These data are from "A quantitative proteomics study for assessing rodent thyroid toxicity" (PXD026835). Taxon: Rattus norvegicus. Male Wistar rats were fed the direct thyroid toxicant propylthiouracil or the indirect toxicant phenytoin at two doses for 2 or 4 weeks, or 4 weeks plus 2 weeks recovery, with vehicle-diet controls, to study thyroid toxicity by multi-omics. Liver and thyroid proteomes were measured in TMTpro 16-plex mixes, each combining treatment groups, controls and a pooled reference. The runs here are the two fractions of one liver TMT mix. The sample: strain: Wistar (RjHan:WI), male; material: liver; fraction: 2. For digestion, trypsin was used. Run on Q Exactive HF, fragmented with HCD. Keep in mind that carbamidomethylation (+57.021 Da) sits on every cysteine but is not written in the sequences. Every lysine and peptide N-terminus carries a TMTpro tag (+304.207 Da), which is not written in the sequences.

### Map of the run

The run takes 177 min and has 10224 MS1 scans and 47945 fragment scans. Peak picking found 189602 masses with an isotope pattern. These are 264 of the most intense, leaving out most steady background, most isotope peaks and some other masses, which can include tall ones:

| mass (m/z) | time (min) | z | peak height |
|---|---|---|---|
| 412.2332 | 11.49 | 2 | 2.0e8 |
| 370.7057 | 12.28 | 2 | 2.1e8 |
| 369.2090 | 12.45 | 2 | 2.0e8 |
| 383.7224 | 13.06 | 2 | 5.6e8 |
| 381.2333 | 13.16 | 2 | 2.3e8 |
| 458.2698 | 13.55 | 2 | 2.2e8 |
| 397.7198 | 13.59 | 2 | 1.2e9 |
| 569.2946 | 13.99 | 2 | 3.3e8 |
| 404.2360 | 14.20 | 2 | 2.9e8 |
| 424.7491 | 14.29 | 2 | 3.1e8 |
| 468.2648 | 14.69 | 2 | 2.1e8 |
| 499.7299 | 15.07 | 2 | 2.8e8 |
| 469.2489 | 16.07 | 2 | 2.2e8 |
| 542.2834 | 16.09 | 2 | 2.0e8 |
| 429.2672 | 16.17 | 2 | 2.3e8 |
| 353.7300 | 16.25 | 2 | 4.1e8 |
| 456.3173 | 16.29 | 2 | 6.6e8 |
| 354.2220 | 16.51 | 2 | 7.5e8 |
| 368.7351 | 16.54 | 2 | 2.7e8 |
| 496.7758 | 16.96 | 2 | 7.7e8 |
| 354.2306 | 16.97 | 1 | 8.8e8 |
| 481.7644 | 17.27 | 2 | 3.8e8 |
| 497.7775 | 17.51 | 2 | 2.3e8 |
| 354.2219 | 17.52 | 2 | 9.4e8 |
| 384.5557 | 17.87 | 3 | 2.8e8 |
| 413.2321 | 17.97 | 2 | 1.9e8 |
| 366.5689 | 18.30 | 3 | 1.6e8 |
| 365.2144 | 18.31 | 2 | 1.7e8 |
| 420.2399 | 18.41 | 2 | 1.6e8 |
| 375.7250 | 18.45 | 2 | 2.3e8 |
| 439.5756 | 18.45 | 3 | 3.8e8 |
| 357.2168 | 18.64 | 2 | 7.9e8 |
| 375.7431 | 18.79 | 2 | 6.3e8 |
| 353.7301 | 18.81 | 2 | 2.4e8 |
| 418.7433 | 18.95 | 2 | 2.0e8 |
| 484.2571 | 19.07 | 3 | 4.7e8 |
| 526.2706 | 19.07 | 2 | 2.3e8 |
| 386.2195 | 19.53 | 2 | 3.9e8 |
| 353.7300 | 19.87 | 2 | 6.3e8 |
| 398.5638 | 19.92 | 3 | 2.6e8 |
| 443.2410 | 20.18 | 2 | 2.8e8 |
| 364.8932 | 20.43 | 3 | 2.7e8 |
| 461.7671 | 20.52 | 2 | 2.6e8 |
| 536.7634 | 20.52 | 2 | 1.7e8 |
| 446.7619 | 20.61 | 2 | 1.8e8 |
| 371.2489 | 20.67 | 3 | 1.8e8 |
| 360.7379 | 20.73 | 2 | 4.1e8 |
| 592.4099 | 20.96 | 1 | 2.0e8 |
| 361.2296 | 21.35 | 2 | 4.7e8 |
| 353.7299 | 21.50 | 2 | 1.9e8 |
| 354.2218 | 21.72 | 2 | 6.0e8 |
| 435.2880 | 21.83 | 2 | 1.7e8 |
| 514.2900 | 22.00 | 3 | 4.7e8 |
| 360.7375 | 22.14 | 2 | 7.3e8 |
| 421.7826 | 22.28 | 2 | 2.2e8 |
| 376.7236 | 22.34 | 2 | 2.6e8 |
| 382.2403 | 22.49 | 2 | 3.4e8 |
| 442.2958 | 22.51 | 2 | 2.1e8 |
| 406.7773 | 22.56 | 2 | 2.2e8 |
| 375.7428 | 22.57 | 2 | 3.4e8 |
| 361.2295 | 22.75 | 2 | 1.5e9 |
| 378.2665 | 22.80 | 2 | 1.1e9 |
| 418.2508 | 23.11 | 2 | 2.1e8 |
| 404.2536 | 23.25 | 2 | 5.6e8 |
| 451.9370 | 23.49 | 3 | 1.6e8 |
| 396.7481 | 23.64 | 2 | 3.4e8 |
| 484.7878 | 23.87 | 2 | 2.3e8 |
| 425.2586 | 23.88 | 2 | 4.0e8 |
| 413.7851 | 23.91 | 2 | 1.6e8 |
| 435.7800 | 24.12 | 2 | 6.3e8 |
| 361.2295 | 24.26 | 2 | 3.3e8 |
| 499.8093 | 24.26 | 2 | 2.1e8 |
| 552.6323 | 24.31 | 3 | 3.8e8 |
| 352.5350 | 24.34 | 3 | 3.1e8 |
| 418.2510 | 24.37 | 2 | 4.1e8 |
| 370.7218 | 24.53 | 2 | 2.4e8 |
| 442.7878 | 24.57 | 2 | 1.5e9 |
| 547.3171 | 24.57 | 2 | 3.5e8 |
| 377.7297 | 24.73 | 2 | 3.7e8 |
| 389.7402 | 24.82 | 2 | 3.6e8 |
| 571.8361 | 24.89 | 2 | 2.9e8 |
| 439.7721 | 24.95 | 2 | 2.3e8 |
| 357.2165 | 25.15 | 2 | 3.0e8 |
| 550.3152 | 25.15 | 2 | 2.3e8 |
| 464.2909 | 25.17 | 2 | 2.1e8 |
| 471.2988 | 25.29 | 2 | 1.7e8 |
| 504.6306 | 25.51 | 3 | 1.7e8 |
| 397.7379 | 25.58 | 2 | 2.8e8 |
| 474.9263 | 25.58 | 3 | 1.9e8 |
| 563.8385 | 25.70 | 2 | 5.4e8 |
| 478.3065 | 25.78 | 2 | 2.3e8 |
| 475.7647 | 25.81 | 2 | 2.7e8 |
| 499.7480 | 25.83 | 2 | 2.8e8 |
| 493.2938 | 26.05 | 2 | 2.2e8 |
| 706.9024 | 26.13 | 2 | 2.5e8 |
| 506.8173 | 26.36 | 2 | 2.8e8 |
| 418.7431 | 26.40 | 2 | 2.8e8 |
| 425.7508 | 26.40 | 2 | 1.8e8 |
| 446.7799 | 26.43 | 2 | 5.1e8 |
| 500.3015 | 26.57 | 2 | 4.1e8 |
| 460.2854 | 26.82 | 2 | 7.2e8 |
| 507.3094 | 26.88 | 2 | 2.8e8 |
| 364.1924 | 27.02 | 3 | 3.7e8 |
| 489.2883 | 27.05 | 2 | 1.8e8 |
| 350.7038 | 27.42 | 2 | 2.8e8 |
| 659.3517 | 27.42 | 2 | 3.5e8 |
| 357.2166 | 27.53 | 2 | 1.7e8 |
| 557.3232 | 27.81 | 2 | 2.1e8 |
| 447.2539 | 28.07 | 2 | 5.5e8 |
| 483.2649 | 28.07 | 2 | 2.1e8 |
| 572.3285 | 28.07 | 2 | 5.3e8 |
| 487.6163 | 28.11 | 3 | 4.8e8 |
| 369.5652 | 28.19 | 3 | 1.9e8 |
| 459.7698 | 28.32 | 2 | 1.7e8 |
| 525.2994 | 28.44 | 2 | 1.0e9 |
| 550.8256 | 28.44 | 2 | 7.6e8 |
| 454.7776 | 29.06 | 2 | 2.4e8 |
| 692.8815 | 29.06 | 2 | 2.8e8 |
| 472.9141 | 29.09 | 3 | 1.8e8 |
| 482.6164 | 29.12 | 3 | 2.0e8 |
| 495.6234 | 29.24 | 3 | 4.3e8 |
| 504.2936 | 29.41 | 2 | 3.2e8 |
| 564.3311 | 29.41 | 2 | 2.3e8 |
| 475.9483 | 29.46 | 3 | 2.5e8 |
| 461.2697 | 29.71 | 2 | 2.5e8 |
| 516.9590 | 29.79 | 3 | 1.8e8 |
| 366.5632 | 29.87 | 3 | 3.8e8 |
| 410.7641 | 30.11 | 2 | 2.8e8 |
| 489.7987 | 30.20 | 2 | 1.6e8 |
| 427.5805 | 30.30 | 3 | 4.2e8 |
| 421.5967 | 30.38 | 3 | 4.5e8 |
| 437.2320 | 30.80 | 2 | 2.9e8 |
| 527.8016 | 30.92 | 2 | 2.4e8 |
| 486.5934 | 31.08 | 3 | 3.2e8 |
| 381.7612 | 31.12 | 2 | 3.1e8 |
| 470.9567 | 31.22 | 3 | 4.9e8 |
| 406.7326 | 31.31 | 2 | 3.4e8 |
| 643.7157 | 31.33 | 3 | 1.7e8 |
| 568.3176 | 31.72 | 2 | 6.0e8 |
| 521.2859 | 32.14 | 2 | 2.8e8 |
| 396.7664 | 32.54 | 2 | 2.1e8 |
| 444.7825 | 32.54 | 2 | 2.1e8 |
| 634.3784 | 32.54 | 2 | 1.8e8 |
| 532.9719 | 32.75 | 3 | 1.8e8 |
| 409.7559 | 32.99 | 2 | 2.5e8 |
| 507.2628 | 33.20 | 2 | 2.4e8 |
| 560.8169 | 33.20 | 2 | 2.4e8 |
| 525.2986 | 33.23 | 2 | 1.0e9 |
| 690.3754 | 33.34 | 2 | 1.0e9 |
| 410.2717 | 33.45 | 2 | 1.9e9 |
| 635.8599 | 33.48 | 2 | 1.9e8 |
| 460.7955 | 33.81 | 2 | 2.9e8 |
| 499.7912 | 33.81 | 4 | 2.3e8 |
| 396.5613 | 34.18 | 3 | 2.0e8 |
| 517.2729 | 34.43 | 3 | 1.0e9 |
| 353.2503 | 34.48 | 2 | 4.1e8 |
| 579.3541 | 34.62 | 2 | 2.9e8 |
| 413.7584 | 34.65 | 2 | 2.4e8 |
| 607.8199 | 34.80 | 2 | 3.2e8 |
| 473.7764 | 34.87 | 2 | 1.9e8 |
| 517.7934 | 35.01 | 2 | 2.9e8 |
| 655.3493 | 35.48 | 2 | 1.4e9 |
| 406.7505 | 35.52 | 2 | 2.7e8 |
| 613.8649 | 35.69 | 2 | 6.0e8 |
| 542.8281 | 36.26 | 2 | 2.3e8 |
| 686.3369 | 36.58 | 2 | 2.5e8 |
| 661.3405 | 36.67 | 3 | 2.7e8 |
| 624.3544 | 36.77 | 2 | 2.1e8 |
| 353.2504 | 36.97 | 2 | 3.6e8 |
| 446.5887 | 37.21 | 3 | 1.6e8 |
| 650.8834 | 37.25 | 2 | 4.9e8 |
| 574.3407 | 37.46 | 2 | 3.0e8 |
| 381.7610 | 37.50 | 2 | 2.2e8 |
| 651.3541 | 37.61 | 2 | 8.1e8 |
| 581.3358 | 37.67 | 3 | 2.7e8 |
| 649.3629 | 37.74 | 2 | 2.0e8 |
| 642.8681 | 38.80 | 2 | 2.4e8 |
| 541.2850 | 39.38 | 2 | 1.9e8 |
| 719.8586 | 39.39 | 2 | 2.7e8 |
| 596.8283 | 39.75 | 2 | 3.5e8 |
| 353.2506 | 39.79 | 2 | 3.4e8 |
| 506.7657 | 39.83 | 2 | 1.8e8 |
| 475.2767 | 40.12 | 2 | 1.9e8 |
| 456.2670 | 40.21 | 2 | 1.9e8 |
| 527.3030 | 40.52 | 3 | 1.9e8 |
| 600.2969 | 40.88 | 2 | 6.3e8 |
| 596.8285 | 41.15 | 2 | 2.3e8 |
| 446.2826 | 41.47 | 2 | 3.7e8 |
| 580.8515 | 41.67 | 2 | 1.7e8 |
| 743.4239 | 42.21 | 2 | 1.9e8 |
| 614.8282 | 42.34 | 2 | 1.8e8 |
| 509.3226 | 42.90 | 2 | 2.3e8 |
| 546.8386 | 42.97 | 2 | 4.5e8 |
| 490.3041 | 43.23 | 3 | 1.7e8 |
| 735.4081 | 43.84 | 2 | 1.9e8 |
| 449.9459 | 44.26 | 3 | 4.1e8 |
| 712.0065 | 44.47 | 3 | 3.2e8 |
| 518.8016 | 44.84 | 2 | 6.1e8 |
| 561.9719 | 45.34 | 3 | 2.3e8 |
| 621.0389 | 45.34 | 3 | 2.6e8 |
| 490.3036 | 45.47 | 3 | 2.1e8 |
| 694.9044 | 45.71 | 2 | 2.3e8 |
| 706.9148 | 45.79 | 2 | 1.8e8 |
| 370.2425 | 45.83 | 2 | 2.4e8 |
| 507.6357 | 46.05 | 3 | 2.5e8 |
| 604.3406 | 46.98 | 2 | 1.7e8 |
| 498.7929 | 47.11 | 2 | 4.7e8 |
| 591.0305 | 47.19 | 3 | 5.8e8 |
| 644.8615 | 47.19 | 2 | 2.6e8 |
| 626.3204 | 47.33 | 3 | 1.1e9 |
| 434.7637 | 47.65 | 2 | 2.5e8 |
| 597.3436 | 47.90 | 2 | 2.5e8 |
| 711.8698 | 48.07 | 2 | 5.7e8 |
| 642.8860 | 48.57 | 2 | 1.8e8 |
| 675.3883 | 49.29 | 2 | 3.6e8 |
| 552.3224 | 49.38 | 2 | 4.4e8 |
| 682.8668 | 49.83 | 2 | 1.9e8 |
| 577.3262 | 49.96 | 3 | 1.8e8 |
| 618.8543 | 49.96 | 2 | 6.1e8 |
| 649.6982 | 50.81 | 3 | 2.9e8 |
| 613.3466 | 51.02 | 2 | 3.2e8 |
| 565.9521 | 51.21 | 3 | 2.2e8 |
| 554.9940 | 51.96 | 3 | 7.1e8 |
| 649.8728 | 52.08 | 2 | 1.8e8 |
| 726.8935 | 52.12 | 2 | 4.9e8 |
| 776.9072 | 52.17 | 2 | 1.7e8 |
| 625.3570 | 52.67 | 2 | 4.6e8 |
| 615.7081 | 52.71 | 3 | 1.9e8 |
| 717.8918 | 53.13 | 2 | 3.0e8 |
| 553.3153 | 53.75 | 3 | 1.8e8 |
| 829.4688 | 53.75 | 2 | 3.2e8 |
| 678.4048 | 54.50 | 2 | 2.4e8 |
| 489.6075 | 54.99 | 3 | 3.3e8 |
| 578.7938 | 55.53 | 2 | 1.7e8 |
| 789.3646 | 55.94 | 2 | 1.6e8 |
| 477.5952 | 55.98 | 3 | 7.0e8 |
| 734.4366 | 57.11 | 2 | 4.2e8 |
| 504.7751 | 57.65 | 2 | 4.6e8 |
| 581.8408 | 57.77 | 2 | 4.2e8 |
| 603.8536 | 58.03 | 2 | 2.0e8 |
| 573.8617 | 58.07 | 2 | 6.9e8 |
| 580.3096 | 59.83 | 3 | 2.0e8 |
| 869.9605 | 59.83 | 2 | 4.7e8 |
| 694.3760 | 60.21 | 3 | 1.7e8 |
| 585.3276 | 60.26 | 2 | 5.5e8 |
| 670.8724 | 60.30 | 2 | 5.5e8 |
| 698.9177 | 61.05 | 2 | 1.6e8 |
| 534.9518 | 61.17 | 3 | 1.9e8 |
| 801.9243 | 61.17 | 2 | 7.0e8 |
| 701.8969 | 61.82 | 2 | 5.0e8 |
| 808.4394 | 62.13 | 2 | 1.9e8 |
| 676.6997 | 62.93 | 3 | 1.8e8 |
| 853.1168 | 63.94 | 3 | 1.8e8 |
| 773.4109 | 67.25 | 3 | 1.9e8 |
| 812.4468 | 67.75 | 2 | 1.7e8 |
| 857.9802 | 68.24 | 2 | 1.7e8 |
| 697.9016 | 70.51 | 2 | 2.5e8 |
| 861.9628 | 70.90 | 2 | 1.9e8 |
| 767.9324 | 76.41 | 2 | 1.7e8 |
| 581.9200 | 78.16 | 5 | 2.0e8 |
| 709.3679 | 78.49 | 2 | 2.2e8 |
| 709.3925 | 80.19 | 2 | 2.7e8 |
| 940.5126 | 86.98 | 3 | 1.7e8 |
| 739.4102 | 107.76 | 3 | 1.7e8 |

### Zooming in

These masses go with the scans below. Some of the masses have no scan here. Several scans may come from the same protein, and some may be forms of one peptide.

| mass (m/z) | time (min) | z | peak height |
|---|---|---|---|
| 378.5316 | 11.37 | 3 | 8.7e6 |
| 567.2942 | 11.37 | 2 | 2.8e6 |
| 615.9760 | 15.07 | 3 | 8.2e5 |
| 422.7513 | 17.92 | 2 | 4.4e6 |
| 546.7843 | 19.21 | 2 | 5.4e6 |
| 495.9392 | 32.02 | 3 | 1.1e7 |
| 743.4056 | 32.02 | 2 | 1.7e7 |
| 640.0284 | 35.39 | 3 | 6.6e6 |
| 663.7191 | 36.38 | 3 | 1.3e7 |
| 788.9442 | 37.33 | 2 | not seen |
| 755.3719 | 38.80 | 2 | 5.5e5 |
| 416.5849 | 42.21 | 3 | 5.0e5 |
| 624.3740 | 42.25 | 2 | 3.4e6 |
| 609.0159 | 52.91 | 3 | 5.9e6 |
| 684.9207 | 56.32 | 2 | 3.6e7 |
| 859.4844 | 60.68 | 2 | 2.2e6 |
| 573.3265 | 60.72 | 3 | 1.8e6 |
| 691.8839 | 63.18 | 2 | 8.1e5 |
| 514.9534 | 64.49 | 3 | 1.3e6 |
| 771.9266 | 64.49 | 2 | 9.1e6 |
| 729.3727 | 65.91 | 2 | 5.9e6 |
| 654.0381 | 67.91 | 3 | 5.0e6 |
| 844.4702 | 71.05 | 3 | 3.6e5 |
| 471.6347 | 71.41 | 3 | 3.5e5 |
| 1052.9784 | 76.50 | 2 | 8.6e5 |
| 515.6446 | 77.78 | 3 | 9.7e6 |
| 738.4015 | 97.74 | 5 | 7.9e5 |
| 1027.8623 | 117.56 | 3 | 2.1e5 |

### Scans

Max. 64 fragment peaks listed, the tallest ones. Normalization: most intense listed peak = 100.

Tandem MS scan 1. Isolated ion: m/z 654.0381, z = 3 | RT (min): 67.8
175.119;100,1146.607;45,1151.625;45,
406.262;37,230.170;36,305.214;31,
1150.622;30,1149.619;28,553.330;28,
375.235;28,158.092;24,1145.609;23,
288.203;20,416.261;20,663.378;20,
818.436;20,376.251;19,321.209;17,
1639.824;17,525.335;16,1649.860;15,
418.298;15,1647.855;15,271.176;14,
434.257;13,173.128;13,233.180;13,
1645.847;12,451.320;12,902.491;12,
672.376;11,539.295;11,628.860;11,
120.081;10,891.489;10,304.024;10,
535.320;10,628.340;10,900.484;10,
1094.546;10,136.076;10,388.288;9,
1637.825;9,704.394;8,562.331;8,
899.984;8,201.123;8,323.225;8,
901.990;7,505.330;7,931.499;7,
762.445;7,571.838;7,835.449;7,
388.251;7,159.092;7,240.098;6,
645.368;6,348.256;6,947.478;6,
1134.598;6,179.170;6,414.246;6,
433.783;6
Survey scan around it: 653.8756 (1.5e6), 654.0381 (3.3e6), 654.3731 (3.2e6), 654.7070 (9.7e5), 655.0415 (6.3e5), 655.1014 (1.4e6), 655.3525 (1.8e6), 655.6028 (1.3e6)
Peak assignments:
* 120.081 = F immonium
* 158.092 = y1-NH3
* 175.119 = y1
* 271.176 = y2-NH3
* 288.203 = y2
* 305.214 = whole tag
* 375.235 = y3
* 406.262 = a1
* 433.783 = b2(2+)
* 434.257 = b1
* 571.838 = b4(2+)
* 628.860 = b5(2+)
* 672.376 = b6(2+)
* 704.394 = y6
* 818.436 = y7
* 947.478 = y8
* 1094.546 = y9
Possible identities:
1. EKFENSIESLR (very strong)
From: Serine beta-lactamase-like protein LACTB, mitochondrial (Lactb, D3ZFJ6)

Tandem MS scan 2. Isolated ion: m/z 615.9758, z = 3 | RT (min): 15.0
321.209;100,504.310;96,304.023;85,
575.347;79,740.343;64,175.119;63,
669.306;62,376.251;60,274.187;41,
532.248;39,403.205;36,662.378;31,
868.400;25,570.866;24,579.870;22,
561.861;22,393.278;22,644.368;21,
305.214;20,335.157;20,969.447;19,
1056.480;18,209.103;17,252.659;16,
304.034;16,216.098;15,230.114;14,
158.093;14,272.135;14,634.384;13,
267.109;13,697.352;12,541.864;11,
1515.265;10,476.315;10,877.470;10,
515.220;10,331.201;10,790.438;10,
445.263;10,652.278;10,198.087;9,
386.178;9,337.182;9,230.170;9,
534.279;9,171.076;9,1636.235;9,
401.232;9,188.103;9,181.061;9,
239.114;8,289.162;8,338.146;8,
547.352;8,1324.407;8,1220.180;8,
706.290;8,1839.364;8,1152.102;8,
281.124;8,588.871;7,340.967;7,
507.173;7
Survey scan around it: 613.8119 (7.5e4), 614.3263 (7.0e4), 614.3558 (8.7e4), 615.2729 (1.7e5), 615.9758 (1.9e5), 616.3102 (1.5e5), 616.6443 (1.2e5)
Peak assignments:
* 158.093 = y1-NH3
* 175.119 = y1
* 188.103 = SQ-CO internal
* 198.087 = SQ-H2O internal
* 209.103 = AH internal
* 216.098 = SQ internal
* 230.114 = TQ internal
* 239.114 = HE-CO internal
* 267.109 = HE internal
* 272.135 = y2-NH3
* 289.162 = y2
* 305.214 = whole tag
* 335.157 = y5(2+)
* 338.146 = AHE internal
* 376.251 = b1
* 386.178 = y3-NH3
* 403.205 = y3
* 476.315 = a2
* 504.310 = b2
* 515.220 = y4-NH3
* 532.248 = y4
* 547.352 = a3
* 575.347 = b3
* 634.384 = a4
* 644.368 = b4-H2O
* 652.278 = y5-NH3
* 662.378 = b4
* 669.306 = y5
* 740.343 = y6
* 790.438 = b5
* 868.400 = y7
* 877.470 = b6
* 969.447 = y8
* 1056.480 = y9
Possible identities:
1. AQASQSTQAHENNR (very strong)
From: Coronin-7 (Coro7, O35828)

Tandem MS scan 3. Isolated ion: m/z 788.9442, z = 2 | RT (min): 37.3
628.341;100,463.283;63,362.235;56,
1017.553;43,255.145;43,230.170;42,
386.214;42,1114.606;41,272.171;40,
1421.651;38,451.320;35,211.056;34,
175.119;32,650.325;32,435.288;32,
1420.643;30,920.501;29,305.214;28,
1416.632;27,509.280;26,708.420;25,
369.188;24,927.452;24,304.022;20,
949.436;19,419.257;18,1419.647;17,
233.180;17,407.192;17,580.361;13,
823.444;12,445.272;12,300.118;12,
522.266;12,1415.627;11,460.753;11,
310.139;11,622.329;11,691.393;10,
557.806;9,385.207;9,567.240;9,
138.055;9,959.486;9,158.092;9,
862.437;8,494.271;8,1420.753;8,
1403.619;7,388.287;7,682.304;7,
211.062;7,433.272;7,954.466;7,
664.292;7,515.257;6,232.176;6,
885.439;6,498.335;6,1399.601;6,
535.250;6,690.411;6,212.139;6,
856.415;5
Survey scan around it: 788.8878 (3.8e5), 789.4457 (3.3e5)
Peak assignments:
* 305.214 = whole tag
* 310.139 = PPD internal
* 362.235 = b1
* 407.192 = PPPD internal
* 435.288 = a2
* 445.272 = b2-H2O
* 451.320 = y1
* 460.753 = y5(2+)
* 463.283 = b2
* 509.280 = y6(2+)
* 535.250 = PPPDQ internal
* 557.806 = y7(2+)
* 567.240 = PPDQE internal
* 580.361 = y2
* 664.292 = PPPDQE internal
* 690.411 = y3-H2O
* 691.393 = y3-NH3
* 708.420 = y3
* 823.444 = y4
* 920.501 = y5
* 1017.553 = y6
* 1114.606 = y7
Possible identities:
1. GTPPPDQEK (very strong)
From: Serine beta-lactamase-like protein LACTB, mitochondrial (Lactb, D3ZFJ6)
Another precursor seems to contribute: GCQPSDIENPR (2+), giving y1 175.119, y2 272.171, y3 386.214, y4 515.257, b2 522.266, y5 628.341, b3 650.325, y8 927.452, b6 949.436

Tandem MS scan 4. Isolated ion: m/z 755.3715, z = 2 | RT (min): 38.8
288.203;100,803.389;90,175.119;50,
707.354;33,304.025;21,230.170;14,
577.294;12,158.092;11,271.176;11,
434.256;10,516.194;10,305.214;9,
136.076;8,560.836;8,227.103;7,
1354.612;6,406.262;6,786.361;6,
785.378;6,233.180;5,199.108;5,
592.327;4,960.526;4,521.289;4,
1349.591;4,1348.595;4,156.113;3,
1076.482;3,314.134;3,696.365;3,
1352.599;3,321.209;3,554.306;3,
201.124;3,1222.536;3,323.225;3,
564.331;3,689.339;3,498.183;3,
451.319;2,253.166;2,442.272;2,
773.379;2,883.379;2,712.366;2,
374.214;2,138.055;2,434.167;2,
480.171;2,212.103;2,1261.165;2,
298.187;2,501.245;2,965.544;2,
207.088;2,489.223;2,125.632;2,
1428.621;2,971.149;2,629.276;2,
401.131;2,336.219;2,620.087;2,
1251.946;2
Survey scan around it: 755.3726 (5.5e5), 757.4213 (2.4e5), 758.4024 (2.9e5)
Peak assignments:
* 158.092 = y1-NH3
* 175.119 = y1
* 199.108 = PE-CO internal
* 227.103 = PE internal
* 271.176 = y2-NH3
* 288.203 = y2
* 305.214 = whole tag
* 314.134 = PES internal
* 406.262 = a1
* 434.256 = b1
* 516.194 = PESSD internal
* 521.289 = b2
* 564.331 = a3
* 577.294 = y5
* 592.327 = b3
* 629.276 = PESSDL internal
* 689.339 = b4-H2O
* 707.354 = b4
* 785.378 = y7-H2O
* 786.361 = y7-NH3
* 803.389 = y7
* 1076.482 = y10
* 1222.536 = b9
Possible identities:
1. ESADPESSDLR (very strong)
From: Deoxynucleoside triphosphate triphosphohydrolase SAMHD1 (Samhd1, D3Z898)

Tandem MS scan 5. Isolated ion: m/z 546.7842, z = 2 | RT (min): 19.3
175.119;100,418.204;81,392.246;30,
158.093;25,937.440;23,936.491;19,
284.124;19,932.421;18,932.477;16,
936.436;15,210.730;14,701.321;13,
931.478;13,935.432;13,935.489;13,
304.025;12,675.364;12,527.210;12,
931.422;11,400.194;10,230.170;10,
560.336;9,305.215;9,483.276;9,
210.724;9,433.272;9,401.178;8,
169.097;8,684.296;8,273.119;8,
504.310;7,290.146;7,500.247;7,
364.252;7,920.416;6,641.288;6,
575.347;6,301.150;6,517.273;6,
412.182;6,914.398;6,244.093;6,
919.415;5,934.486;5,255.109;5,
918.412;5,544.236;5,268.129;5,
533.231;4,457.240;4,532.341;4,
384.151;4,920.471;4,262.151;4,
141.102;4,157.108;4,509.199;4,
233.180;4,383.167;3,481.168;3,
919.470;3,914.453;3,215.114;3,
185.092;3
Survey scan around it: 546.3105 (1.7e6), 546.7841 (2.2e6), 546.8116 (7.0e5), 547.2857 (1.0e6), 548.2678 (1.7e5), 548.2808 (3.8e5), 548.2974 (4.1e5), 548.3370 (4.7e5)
Peak assignments:
* 141.102 = PA-CO internal
* 157.108 = y1-H2O
* 158.093 = y1-NH3
* 169.097 = PA internal
* 175.119 = y1
* 244.093 = DQ internal
* 273.119 = y2-NH3
* 284.124 = PAD internal
* 290.146 = y2
* 305.215 = whole tag
* 364.252 = a1
* 392.246 = b1
* 400.194 = y3-H2O
* 401.178 = y3-NH3
* 412.182 = PADQ internal
* 418.204 = y3
* 527.210 = PADQD internal
* 532.341 = a3
* 533.231 = y4
* 560.336 = b3
* 675.364 = b4
* 684.296 = y6-NH3
* 701.321 = y6
Possible identities:
1. SPADQDR (very strong)
From: Signal recognition particle 19 kDa protein (Srp19, A0A8I6AFH8)

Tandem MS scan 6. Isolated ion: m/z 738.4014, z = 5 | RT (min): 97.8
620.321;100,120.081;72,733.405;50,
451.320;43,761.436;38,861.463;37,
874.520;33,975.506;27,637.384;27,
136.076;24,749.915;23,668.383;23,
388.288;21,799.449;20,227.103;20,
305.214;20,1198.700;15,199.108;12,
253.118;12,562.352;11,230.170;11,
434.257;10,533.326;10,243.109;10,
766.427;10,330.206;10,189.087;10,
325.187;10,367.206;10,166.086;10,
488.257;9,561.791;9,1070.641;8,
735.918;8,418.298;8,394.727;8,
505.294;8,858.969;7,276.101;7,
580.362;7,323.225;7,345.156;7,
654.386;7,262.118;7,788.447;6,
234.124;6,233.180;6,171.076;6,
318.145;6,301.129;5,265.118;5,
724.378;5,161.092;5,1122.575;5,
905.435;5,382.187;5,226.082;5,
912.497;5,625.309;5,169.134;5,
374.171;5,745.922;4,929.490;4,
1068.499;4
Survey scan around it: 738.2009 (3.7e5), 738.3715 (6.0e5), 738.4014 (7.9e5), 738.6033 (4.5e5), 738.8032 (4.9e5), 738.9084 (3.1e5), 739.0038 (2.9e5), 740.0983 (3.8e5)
Peak assignments:
* 120.081 = F immonium
* 136.076 = Y immonium
* 199.108 = PE-CO internal
* 227.103 = PE internal
* 301.129 = HY internal
* 305.214 = whole tag
* 325.187 = PVQ internal
* 374.171 = PEF internal
* 418.298 = b1
* 451.320 = y1
* 533.326 = b2
* 562.352 = y2-H2O
* 580.362 = y2
* 625.309 = PVQHY internal
* 637.384 = y3
* 668.383 = b9(2+)
* 724.378 = PVQHYV internal
* 745.922 = y7(2+)
* 749.915 = b10(2+)
* 761.436 = b4
* 766.427 = y4
* 788.447 = PEKE internal
* 799.449 = b11(2+)
* 858.969 = y9(2+)
* 874.520 = b5
* 912.497 = b13(2+)
* 929.490 = y5
* 1070.641 = b7
* 1198.700 = b8
Possible identities:
1. LDLDLPVQHYVPEFPEKEYEGEK as its M+1 isotope (very strong)
From: Serine beta-lactamase-like protein LACTB, mitochondrial (Lactb, D3ZFJ6)

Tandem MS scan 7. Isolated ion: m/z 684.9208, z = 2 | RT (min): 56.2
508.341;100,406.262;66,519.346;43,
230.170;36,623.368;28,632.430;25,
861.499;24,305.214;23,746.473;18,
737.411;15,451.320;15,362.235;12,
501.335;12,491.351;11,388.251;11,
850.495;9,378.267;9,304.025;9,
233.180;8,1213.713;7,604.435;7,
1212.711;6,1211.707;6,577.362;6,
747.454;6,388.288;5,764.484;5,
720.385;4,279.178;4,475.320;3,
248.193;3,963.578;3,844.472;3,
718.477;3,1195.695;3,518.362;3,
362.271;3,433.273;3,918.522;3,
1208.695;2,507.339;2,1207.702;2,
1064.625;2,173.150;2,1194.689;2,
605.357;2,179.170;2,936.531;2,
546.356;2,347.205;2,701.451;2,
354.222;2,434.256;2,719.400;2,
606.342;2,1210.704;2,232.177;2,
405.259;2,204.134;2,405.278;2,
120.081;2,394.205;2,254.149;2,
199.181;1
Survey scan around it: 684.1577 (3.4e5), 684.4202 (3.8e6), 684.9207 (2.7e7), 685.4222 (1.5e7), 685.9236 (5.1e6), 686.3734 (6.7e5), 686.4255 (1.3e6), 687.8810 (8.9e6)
Peak assignments: none made
Possible identities: no peptide assigned

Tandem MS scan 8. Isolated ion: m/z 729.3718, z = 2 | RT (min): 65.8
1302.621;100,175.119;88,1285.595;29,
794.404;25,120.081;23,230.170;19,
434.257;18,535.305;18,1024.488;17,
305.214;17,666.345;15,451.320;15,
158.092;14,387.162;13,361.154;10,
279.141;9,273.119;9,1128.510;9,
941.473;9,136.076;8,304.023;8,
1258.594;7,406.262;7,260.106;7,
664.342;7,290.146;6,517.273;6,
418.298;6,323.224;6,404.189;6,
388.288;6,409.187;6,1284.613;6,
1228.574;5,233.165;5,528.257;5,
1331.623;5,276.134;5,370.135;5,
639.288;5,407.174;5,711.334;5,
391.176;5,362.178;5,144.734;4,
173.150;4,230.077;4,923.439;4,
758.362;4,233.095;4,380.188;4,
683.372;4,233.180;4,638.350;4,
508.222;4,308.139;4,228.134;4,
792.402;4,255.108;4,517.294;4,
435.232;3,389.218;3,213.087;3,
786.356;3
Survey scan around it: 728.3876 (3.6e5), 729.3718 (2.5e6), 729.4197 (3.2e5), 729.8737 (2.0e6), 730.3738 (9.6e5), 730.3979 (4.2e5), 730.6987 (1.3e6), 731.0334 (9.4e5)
Peak assignments:
* 120.081 = F immonium
* 158.092 = y1-NH3
* 175.119 = y1
* 228.134 = LN internal
* 230.077 = ND internal
* 233.095 = TM internal
* 260.106 = MQ internal
* 273.119 = y2-NH3
* 276.134 = QF internal
* 290.146 = y2
* 305.214 = whole tag
* 361.154 = TMQ internal
* 387.162 = y3-NH3
* 389.218 = QFL internal
* 404.189 = y3
* 406.262 = a1
* 407.174 = MQF internal
* 434.257 = b1
* 508.222 = TMQF internal
* 517.273 = y4
* 517.294 = b2-H2O
* 535.305 = b2
* 638.350 = a3
* 664.342 = y5
* 666.345 = b3
* 792.402 = y6
* 794.404 = b4
* 923.439 = y7
* 941.473 = b5
* 1024.488 = y8
Possible identities:
1. ETMQFLNDR (very strong)

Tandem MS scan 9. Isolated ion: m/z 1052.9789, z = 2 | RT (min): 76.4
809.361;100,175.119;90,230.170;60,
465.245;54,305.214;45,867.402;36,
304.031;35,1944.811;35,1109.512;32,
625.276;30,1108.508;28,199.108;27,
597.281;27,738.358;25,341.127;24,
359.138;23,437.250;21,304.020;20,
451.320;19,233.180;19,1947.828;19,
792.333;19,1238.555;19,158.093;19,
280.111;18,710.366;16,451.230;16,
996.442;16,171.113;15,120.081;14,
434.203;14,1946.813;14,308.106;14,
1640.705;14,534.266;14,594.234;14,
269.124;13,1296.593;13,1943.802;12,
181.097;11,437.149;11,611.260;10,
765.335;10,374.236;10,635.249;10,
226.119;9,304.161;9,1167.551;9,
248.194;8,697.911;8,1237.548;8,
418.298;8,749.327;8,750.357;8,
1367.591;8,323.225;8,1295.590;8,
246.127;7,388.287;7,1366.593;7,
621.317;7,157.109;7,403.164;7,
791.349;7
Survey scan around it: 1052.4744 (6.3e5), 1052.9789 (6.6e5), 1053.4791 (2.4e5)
Peak assignments:
* 120.081 = F immonium
* 157.109 = y1-H2O
* 158.093 = y1-NH3
* 171.113 = GL internal
* 175.119 = y1
* 181.097 = PT-H2O internal
* 199.108 = PT internal
* 280.111 = CF-CO internal
* 304.161 = y2
* 305.214 = whole tag
* 308.106 = CF internal
* 341.127 = PTC-H2O internal
* 359.138 = PTC internal
* 403.164 = CLE internal
* 434.203 = y3-NH3
* 437.149 = CFE internal
* 437.250 = a1
* 451.230 = y3
* 465.245 = b1
* 594.234 = y4-NH3
* 597.281 = a2
* 611.260 = y4
* 625.276 = b2
* 635.249 = PTCFE internal
* 710.366 = a3
* 738.358 = b3
* 791.349 = y6-H2O
* 792.333 = y6-NH3
* 809.361 = y6
* 867.402 = b4
* 996.442 = b5
* 1108.508 = y9
* 1109.512 = y9+i
* 1237.548 = y10
* 1238.555 = y10+i
* 1295.590 = b8
* 1296.593 = b8+i
* 1366.593 = y11
* 1367.591 = y11+i
Possible identities:
1. CCLEEGLEPTCFER as its M+1 isotope (very strong)
From: Flavin-containing monooxygenase 1 (Fmo1, P36365)

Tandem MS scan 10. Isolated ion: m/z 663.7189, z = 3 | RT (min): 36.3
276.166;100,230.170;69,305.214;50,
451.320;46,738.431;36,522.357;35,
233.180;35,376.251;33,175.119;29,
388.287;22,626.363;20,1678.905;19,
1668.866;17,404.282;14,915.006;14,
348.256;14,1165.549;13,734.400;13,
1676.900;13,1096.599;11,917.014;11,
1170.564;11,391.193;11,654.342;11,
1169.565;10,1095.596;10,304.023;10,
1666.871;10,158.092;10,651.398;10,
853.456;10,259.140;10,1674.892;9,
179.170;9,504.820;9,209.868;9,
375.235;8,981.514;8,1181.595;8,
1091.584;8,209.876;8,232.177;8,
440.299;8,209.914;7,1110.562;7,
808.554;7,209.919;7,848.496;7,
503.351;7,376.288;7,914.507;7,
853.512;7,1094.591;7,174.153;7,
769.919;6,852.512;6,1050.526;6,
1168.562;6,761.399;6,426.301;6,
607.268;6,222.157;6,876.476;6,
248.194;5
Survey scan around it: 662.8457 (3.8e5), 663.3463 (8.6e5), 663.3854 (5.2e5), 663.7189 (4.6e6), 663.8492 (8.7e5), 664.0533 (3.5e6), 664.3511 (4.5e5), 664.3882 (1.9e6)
Peak assignments:
* 305.214 = whole tag
* 348.256 = a1
* 376.251 = b1
* 440.299 = b3(2+)
* 451.320 = y1
* 504.820 = b4(2+)
* 522.357 = y2
* 626.363 = b6(2+)
* 651.398 = y3
* 734.400 = b8(2+)
* 738.431 = y4
* 761.399 = b9-NH3(2+)
* 769.919 = b9(2+)
* 808.554 = b2
* 853.456 = y5
* 981.514 = y6
* 1110.562 = y7
* 1181.595 = y8
Possible identities:
1. AKAEQDSEAK (very strong)
From: Serine beta-lactamase-like protein LACTB, mitochondrial (Lactb, D3ZFJ6)

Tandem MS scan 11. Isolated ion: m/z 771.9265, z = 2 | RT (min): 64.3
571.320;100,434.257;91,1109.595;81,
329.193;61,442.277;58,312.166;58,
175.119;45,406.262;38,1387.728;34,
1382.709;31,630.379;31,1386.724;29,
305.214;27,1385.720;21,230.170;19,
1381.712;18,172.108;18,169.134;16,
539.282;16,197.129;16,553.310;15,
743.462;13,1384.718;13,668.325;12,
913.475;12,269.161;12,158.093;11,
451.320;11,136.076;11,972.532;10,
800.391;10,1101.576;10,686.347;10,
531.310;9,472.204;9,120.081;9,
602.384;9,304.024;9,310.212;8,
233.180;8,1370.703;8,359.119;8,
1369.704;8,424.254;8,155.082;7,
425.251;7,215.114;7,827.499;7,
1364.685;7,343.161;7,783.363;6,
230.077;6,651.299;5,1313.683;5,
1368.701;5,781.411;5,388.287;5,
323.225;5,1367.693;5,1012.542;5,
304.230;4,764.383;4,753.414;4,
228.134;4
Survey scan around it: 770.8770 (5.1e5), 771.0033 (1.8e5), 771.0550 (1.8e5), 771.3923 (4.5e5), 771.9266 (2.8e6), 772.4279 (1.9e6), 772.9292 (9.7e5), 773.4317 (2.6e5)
Peak assignments:
* 155.082 = PG internal
* 158.093 = y1-NH3
* 169.134 = PV-CO internal
* 175.119 = y1
* 197.129 = PV internal
* 215.114 = y2-NH3
* 228.134 = LN internal
* 230.077 = ND internal
* 305.214 = whole tag
* 310.212 = PVL internal
* 312.166 = y3-NH3
* 329.193 = y3
* 343.161 = LND internal
* 359.119 = NDE internal
* 406.262 = a1
* 424.254 = PVLN internal
* 425.251 = y4-NH3
* 434.257 = b1
* 442.277 = y4
* 472.204 = LNDE internal
* 531.310 = b2
* 539.282 = PVLND internal
* 553.310 = y5-H2O
* 571.320 = y5
* 602.384 = a3
* 630.379 = b3
* 668.325 = PVLNDE internal
* 686.347 = y6
* 743.462 = b4
* 783.363 = y7-NH3
* 800.391 = y7
* 913.475 = y8
* 972.532 = b6
* 1012.542 = y9
* 1101.576 = b7
* 1109.595 = y10
Possible identities:
1. EPVLNDELPGR (very strong)
From: Flavin-containing monooxygenase 1 (Fmo1, P36365)

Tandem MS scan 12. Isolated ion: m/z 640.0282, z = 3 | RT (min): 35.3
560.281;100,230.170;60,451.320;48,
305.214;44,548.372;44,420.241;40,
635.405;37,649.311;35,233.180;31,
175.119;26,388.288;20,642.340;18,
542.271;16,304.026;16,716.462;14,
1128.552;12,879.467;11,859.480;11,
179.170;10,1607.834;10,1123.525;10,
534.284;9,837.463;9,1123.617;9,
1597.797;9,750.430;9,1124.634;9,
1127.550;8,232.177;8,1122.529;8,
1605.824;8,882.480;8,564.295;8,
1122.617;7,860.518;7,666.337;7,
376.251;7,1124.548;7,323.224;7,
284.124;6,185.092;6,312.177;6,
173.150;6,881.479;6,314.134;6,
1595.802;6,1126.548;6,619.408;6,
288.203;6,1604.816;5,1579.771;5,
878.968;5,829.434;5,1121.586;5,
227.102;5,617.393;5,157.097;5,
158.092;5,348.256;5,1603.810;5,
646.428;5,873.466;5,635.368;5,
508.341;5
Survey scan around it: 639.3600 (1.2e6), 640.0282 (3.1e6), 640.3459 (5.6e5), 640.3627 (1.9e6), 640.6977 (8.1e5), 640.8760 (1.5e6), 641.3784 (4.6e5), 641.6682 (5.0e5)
Peak assignments:
* 305.214 = whole tag
* 420.241 = b1
* 451.320 = y1
* 534.284 = b2
* 548.372 = y2
* 617.393 = y3-H2O
* 635.368 = DKS internal
* 635.405 = y3
* 642.340 = b6(2+)
* 649.311 = b3
* 750.430 = y4
* 837.463 = y5
Possible identities:
1. DNDKSDSPK (very strong)
From: Serine beta-lactamase-like protein LACTB, mitochondrial (Lactb, D3ZFJ6)

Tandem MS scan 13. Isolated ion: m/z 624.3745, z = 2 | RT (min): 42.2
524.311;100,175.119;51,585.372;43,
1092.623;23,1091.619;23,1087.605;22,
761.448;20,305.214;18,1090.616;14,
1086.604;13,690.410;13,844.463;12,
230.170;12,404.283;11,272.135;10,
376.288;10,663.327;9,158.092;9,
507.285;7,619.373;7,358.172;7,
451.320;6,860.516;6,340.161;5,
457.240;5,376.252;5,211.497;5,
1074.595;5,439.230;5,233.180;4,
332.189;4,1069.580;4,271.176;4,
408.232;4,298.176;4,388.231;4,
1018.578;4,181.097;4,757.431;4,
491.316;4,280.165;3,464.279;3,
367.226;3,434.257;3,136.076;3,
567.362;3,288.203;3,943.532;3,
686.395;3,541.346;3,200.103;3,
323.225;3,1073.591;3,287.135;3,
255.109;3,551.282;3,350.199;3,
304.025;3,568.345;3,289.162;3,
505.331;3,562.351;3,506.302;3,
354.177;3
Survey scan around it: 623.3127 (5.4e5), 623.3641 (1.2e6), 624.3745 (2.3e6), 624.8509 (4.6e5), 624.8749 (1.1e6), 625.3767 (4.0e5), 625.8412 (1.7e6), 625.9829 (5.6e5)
Peak assignments:
* 158.092 = y1-NH3
* 175.119 = y1
* 200.103 = AGA internal
* 272.135 = y2-NH3
* 287.135 = SAGA internal
* 289.162 = y2
* 305.214 = whole tag
* 376.288 = a1
* 388.231 = y3
* 404.283 = b1
* 491.316 = b2
* 562.351 = b3
* 619.373 = b4
* 686.395 = y7
* 690.410 = b5
* 757.431 = y8
* 761.448 = b6
* 844.463 = y9
* 860.516 = b7
Possible identities:
1. VSAGAAVVNR (very strong)
From: Proteasome subunit beta type-9 (Psmb9, P28077)

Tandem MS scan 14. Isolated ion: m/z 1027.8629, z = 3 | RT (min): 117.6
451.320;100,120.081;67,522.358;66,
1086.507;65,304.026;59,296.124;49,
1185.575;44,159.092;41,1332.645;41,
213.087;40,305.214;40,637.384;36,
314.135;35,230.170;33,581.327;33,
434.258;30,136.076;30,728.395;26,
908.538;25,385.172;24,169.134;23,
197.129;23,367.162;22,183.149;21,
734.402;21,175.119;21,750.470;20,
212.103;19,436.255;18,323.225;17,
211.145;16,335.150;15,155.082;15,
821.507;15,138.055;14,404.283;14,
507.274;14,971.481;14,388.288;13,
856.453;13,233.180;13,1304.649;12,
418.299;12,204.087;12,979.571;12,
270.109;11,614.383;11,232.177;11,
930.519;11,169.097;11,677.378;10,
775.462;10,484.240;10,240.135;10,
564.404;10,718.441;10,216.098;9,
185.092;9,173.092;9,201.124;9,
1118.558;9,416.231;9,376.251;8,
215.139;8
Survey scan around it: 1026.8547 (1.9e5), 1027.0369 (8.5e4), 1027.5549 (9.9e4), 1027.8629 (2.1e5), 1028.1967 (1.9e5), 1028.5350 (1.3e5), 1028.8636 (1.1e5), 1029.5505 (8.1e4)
Peak assignments:
* 120.081 = F immonium
* 155.082 = TA-H2O internal
* 159.092 = W immonium
* 173.092 = TA internal
* 185.092 = PD-CO internal
* 201.124 = VT internal
* 213.087 = PD internal
* 296.124 = PDT-H2O internal
* 305.214 = whole tag
* 314.135 = PDT internal
* 385.172 = PDTA internal
* 434.258 = b1
* 451.320 = y1
* 484.240 = PDTAV internal
* 522.358 = y2
* 581.327 = b2
* 637.384 = y3
* 728.395 = b3
* 750.470 = y4
* 821.507 = y5
* 856.453 = b4
* 908.538 = y6
* 971.481 = b5
* 979.571 = y7
* 1086.507 = b6
* 1185.575 = b7
* 1304.649 = a8
* 1332.645 = b8
Possible identities:
1. EFFQDDVFPDTAVTWASALDAK (very strong)
From: Coronin-7 (Coro7, O35828)

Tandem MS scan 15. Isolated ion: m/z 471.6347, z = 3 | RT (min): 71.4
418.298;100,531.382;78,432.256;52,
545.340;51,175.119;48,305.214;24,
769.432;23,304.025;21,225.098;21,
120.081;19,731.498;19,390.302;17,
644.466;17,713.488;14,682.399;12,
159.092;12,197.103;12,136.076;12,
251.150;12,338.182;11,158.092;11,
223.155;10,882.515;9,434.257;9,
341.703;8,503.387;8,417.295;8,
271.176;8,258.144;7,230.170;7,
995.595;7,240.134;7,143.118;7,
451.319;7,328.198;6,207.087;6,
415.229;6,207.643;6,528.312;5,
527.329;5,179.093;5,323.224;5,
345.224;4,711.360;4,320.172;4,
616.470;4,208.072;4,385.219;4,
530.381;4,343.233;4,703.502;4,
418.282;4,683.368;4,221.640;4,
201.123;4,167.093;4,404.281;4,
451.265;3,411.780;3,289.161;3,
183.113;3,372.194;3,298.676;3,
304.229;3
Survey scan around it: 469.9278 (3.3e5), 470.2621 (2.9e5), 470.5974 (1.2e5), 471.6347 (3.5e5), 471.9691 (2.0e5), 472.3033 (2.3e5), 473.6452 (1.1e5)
Peak assignments:
* 158.092 = y1-NH3
* 175.119 = y1
* 183.113 = IS-H2O internal
* 197.103 = SH-CO internal
* 201.123 = IS internal
* 207.087 = SH-H2O internal
* 223.155 = HL-CO internal
* 225.098 = SH internal
* 240.134 = LSG-H2O internal
* 251.150 = HL internal
* 258.144 = LSG internal
* 271.176 = y2-NH3
* 305.214 = whole tag
* 320.172 = ISH-H2O internal
* 328.198 = y3-NH3
* 338.182 = ISH internal
* 341.703 = y6(2+)
* 345.224 = y3
* 385.219 = y7(2+)
* 390.302 = a1
* 415.229 = y4-NH3
* 418.298 = b1
* 432.256 = y4
* 451.265 = LISH internal
* 503.387 = a2
* 527.329 = y5-H2O
* 528.312 = y5-NH3
* 531.382 = b2
* 545.340 = y5
* 616.470 = a3
* 644.466 = b3
* 682.399 = y6
* 703.502 = a4
* 713.488 = b4-H2O
* 731.498 = b4
* 769.432 = y7
* 882.515 = y8
* 995.595 = y9
Possible identities:
1. LLISHLSGIR (very strong)
From: Serine beta-lactamase-like protein LACTB, mitochondrial (Lactb, D3ZFJ6)

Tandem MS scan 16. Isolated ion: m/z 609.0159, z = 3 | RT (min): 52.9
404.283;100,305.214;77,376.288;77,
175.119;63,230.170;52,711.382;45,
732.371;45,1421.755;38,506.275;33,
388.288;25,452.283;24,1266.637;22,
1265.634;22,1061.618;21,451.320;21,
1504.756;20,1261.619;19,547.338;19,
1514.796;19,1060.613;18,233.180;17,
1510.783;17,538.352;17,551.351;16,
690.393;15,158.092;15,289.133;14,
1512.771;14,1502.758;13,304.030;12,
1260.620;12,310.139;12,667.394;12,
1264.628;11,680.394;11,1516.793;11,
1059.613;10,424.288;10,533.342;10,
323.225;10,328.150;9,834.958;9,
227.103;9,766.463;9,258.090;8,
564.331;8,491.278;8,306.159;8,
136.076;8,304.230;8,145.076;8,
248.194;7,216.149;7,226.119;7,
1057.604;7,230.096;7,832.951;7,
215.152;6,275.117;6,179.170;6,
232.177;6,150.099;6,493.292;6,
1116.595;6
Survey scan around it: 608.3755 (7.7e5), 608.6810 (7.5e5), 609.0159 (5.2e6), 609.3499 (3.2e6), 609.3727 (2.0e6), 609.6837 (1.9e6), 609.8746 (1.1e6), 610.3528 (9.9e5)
Peak assignments:
* 158.092 = y1-NH3
* 175.119 = y1
* 289.133 = y2-NH3
* 305.214 = whole tag
* 306.159 = y2
* 310.139 = PET-H2O internal
* 328.150 = PET internal
* 376.288 = a1
* 404.283 = b1
* 506.275 = y4
* 547.338 = b4(2+)
* 690.393 = PCK internal
* 711.382 = y9(2+)
* 732.371 = y6
* 1421.755 = y9
Possible identities:
1. VPCKPETVMR (very strong)
From: Serine beta-lactamase-like protein LACTB, mitochondrial (Lactb, D3ZFJ6)

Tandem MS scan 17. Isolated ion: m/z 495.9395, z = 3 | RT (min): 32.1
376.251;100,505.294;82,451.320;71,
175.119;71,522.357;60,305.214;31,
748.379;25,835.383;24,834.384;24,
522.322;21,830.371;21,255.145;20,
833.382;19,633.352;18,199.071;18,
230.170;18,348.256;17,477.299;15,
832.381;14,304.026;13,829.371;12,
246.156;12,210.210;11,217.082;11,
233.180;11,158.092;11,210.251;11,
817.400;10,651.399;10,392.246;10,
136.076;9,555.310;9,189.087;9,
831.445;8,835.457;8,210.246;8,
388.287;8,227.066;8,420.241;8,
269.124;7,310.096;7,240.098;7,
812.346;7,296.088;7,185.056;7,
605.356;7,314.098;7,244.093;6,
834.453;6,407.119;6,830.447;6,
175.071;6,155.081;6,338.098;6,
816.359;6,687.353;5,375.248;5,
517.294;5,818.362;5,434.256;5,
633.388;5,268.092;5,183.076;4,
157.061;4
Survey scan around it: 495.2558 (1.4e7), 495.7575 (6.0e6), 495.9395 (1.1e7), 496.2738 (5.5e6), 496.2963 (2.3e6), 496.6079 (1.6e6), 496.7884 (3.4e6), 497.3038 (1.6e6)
Relative to scan 10, the neutral mass is about 503.34 Da lighter. Shared peaks include that scan's b1, y1, y2 and y3.
Peak assignments:
* 189.087 = SE-CO internal
* 199.071 = SE-H2O internal
* 217.082 = SE internal
* 244.093 = QD internal
* 305.214 = whole tag
* 348.256 = a1
* 376.251 = b1
* 451.320 = y1
* 477.299 = a2
* 505.294 = b2
* 522.357 = y2
* 605.356 = a3
* 633.352 = b3
* 633.388 = y3-H2O
* 651.399 = y3
* 748.379 = b4
* 817.400 = b5-H2O
Possible identities:
1. AEQDSEAK (very strong)
From: Serine beta-lactamase-like protein LACTB, mitochondrial (Lactb, D3ZFJ6)

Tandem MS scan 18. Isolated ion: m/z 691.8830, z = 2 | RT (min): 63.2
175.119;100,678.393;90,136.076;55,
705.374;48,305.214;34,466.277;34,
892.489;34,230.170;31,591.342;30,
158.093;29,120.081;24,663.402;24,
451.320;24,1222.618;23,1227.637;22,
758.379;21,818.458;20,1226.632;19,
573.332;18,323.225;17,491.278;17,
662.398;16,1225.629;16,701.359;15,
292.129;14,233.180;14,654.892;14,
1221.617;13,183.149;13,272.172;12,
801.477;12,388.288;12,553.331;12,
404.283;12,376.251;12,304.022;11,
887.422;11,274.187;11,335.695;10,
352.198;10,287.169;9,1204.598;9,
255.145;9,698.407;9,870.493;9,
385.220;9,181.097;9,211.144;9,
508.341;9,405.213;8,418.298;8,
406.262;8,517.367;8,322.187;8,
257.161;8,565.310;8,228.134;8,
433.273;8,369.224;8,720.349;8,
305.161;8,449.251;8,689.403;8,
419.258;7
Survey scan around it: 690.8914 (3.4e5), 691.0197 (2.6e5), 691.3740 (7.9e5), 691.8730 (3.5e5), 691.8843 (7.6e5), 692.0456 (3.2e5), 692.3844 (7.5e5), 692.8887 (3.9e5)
Peak assignments:
* 136.076 = Y immonium
* 158.093 = y1-NH3
* 175.119 = y1
* 257.161 = y2-NH3
* 274.187 = y2
* 305.214 = whole tag
* 376.251 = b1
* 385.220 = y3-NH3
* 405.213 = LYQ internal
* 491.278 = b2
* 565.310 = y4
* 678.393 = y5
* 705.374 = b4
* 818.458 = b5
* 892.489 = y7
Possible identities:
1. ADVDLYQVR (very strong)
From: 26S proteasome non-ATPase regulatory subunit 9 (Psmd9, Q9WTV5)

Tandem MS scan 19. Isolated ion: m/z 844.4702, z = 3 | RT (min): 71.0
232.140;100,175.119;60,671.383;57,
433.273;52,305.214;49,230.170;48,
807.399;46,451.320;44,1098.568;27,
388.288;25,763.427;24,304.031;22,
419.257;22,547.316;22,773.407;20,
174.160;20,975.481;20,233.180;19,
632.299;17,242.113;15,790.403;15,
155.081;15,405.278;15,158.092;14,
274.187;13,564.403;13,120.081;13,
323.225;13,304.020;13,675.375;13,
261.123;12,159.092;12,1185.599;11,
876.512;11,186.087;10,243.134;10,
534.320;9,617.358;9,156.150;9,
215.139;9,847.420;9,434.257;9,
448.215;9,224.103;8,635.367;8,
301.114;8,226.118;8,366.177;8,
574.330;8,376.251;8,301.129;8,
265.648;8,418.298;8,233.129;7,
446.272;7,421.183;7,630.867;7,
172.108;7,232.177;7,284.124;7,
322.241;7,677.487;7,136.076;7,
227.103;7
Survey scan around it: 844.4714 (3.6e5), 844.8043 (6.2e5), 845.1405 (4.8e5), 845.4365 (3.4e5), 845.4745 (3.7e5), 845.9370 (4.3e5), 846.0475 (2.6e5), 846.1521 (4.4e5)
Peak assignments:
* 136.076 = Y immonium
* 158.092 = y1-NH3
* 175.119 = y1
* 232.140 = y2
* 305.214 = whole tag
* 405.278 = a1
* 433.273 = b1
* 448.215 = y4
* 534.320 = b2
* 617.358 = b3-H2O
* 635.367 = b3
* 763.427 = b4
* 807.399 = y7
* 876.512 = b5
Possible identities:
1. QTTQISSELKPYVTDGR (very strong)
From: Oxidoreductase NAD-binding domain-containing protein 1 (Oxnad1, A6KFX2)

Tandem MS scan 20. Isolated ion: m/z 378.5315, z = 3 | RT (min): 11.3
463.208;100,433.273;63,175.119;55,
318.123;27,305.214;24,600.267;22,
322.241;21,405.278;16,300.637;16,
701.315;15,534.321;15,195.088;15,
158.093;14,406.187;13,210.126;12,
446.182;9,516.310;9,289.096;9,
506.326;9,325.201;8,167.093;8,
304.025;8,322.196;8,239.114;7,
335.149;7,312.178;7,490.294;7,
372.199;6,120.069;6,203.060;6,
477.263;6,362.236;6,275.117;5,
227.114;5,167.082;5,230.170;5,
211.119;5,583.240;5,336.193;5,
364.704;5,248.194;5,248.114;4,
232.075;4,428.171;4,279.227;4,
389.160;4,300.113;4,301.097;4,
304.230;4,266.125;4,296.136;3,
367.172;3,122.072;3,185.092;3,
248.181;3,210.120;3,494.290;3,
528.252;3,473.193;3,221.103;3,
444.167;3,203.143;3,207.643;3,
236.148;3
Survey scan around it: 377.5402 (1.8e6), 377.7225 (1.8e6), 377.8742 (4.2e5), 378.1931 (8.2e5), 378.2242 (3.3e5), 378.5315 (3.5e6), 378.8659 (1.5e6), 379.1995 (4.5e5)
Peak assignments:
* 158.093 = y1-NH3
* 167.093 = HG-CO internal
* 175.119 = y1
* 195.088 = HG internal
* 211.119 = TH-CO internal
* 221.103 = TH-H2O internal
* 232.075 = AC internal
* 239.114 = TH internal
* 266.125 = HGA internal
* 289.096 = GAC internal
* 296.136 = THG internal
* 300.637 = y5(2+)
* 305.214 = whole tag
* 318.123 = y2-NH3
* 335.149 = y2
* 336.193 = b3(2+)
* 364.704 = b4(2+)
* 367.172 = THGA internal
* 389.160 = y3-NH3
* 405.278 = a1
* 406.187 = y3
* 433.273 = b1
* 446.182 = y4-NH3
* 463.208 = y4
* 506.326 = a2
* 516.310 = b2-H2O
* 534.321 = b2
* 583.240 = y5-NH3
* 600.267 = y5
* 701.315 = y6
Possible identities:
1. QTHGACR (very strong)
From: Serine beta-lactamase-like protein LACTB, mitochondrial (Lactb, D3ZFJ6)

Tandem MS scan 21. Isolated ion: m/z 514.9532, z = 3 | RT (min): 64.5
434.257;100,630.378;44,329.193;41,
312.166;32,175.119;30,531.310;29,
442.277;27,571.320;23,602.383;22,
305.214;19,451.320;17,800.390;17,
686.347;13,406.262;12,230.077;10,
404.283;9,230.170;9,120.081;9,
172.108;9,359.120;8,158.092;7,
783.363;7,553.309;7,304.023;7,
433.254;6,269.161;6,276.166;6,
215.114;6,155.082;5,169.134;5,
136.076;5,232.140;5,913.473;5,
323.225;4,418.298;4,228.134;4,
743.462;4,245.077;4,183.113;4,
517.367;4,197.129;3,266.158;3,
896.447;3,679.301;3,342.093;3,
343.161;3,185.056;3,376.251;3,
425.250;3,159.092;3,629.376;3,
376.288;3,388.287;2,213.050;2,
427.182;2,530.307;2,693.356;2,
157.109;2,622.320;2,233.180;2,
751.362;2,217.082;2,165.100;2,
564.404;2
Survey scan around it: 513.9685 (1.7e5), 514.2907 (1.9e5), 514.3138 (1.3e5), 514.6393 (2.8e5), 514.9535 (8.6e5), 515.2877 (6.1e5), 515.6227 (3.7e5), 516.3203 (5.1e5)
Same neutral mass as scan 11, in a different charge state and at about the same time. Recurring here: scan 11's b4, y1, y3, y4, y5, y6, y7 and y8.
Peak assignments:
* 155.082 = PG internal
* 157.109 = y1-H2O
* 158.092 = y1-NH3
* 165.100 = y3(2+)
* 169.134 = PV-CO internal
* 175.119 = y1
* 197.129 = PV internal
* 215.114 = y2-NH3
* 217.082 = DE-CO internal
* 228.134 = LN internal
* 230.077 = ND internal
* 232.140 = y2
* 245.077 = DE internal
* 305.214 = whole tag
* 312.166 = y3-NH3
* 329.193 = y3
* 343.161 = LND internal
* 359.120 = NDE internal
* 406.262 = a1
* 425.250 = y4-NH3
* 434.257 = b1
* 442.277 = y4
* 531.310 = b2
* 553.309 = y5-H2O
* 571.320 = y5
* 602.383 = a3
* 630.378 = b3
* 686.347 = y6
* 743.462 = b4
* 783.363 = y7-NH3
* 800.390 = y7
* 896.447 = y8-NH3
* 913.473 = y8
Possible identities:
1. EPVLNDELPGR (very strong)
From: Flavin-containing monooxygenase 1 (Fmo1, P36365)

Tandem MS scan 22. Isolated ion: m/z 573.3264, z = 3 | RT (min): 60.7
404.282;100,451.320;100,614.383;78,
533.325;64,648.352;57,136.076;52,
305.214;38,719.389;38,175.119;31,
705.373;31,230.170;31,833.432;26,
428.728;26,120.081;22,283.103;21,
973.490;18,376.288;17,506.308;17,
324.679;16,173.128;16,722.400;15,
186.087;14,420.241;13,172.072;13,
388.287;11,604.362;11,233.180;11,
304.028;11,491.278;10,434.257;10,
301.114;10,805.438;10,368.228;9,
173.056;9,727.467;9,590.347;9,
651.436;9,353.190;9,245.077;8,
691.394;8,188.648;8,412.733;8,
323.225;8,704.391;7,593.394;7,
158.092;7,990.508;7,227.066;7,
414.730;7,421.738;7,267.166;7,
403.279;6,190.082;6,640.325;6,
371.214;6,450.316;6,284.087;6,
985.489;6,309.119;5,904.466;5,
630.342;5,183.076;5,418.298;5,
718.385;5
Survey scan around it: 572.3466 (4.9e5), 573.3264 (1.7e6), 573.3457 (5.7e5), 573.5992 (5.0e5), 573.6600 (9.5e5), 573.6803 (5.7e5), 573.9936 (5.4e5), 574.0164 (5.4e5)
Peak assignments:
* 136.076 = Y immonium
* 158.092 = GQ-CO internal
* 173.056 = DG internal
* 186.087 = GQ internal
* 227.066 = ED-H2O internal
* 245.077 = ED internal
* 301.114 = DGQ internal
* 305.214 = whole tag
* 376.288 = a1
* 404.282 = b1
* 451.320 = y1
* 533.325 = b2
* 614.383 = y2
* 630.342 = b3-H2O
* 648.352 = b3
* 705.373 = b4
* 727.467 = y3
* 805.438 = a5
* 833.432 = b5
* 904.466 = b6
* 973.490 = b7-H2O
Possible identities:
1. VEDGQASLYK (very strong)
From: Flavin-containing monooxygenase 1 (Fmo1, P36365)

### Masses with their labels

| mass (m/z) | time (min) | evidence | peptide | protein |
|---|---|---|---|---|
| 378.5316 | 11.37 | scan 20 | QTHGACR | Lactb |
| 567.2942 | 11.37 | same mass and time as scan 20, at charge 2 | QTHGACR | Lactb |
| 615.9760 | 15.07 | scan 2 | AQASQSTQAHENNR | Coro7 |
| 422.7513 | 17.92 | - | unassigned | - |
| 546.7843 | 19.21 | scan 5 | SPADQDR | Srp19 |
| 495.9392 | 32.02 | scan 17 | AEQDSEAK | Lactb |
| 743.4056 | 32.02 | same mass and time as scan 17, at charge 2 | AEQDSEAK | Lactb |
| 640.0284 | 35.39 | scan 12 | DNDKSDSPK | Lactb |
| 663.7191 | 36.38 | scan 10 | AKAEQDSEAK | Lactb |
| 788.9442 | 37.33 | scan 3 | GTPPPDQEK | Lactb |
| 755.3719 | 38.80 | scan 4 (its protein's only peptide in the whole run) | ESADPESSDLR | Samhd1 (rests on one peptide) |
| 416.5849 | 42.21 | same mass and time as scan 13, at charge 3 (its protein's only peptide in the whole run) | VSAGAAVVNR | Psmb9 (rests on one peptide) |
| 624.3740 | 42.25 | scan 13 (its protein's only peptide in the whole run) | VSAGAAVVNR | Psmb9 (rests on one peptide) |
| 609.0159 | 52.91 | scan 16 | VPCKPETVMR | Lactb |
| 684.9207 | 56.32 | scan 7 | unassigned | - |
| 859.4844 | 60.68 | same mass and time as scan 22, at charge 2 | VEDGQASLYK | Fmo1 |
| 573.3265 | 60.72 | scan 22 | VEDGQASLYK | Fmo1 |
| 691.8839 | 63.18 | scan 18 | ADVDLYQVR | Psmd9 |
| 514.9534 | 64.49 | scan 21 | EPVLNDELPGR | Fmo1 |
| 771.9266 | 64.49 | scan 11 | EPVLNDELPGR | Fmo1 |
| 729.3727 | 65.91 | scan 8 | ETMQFLNDR | - |
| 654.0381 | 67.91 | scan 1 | EKFENSIESLR | Lactb |
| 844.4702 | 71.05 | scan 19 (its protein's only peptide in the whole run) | QTTQISSELKPYVTDGR | Oxnad1 (rests on one peptide) |
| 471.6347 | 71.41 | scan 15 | LLISHLSGIR | Lactb |
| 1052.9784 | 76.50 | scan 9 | CCLEEGLEPTCFER as its M+1 isotope | Fmo1 |
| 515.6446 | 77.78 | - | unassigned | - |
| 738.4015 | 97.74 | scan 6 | LDLDLPVQHYVPEFPEKEYEGEK as its M+1 isotope | Lactb |
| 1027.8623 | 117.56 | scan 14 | EFFQDDVFPDTAVTWASALDAK | Coro7 |

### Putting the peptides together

- Scans 1, 3, 6, 10, 12, 15, 16, 17 and 20: 9 peptides of Serine beta-lactamase-like protein LACTB, mitochondrial (Lactb, D3ZFJ6). These scans cover residues 150-159, 181-203, 210-219, 242-250, 259-277, 299-309 and 474-480 of its 550 residues.
- Scans 2 and 14: 2 peptides of Coronin-7 (Coro7, O35828). These scans cover residues 201-214 and 818-839 of its 922 residues.
- Scans 9, 11, 21 and 22: 3 peptides of Flavin-containing monooxygenase 1 (Fmo1, P36365). These scans cover residues 20-33, 281-291 and 345-354 of its 532 residues.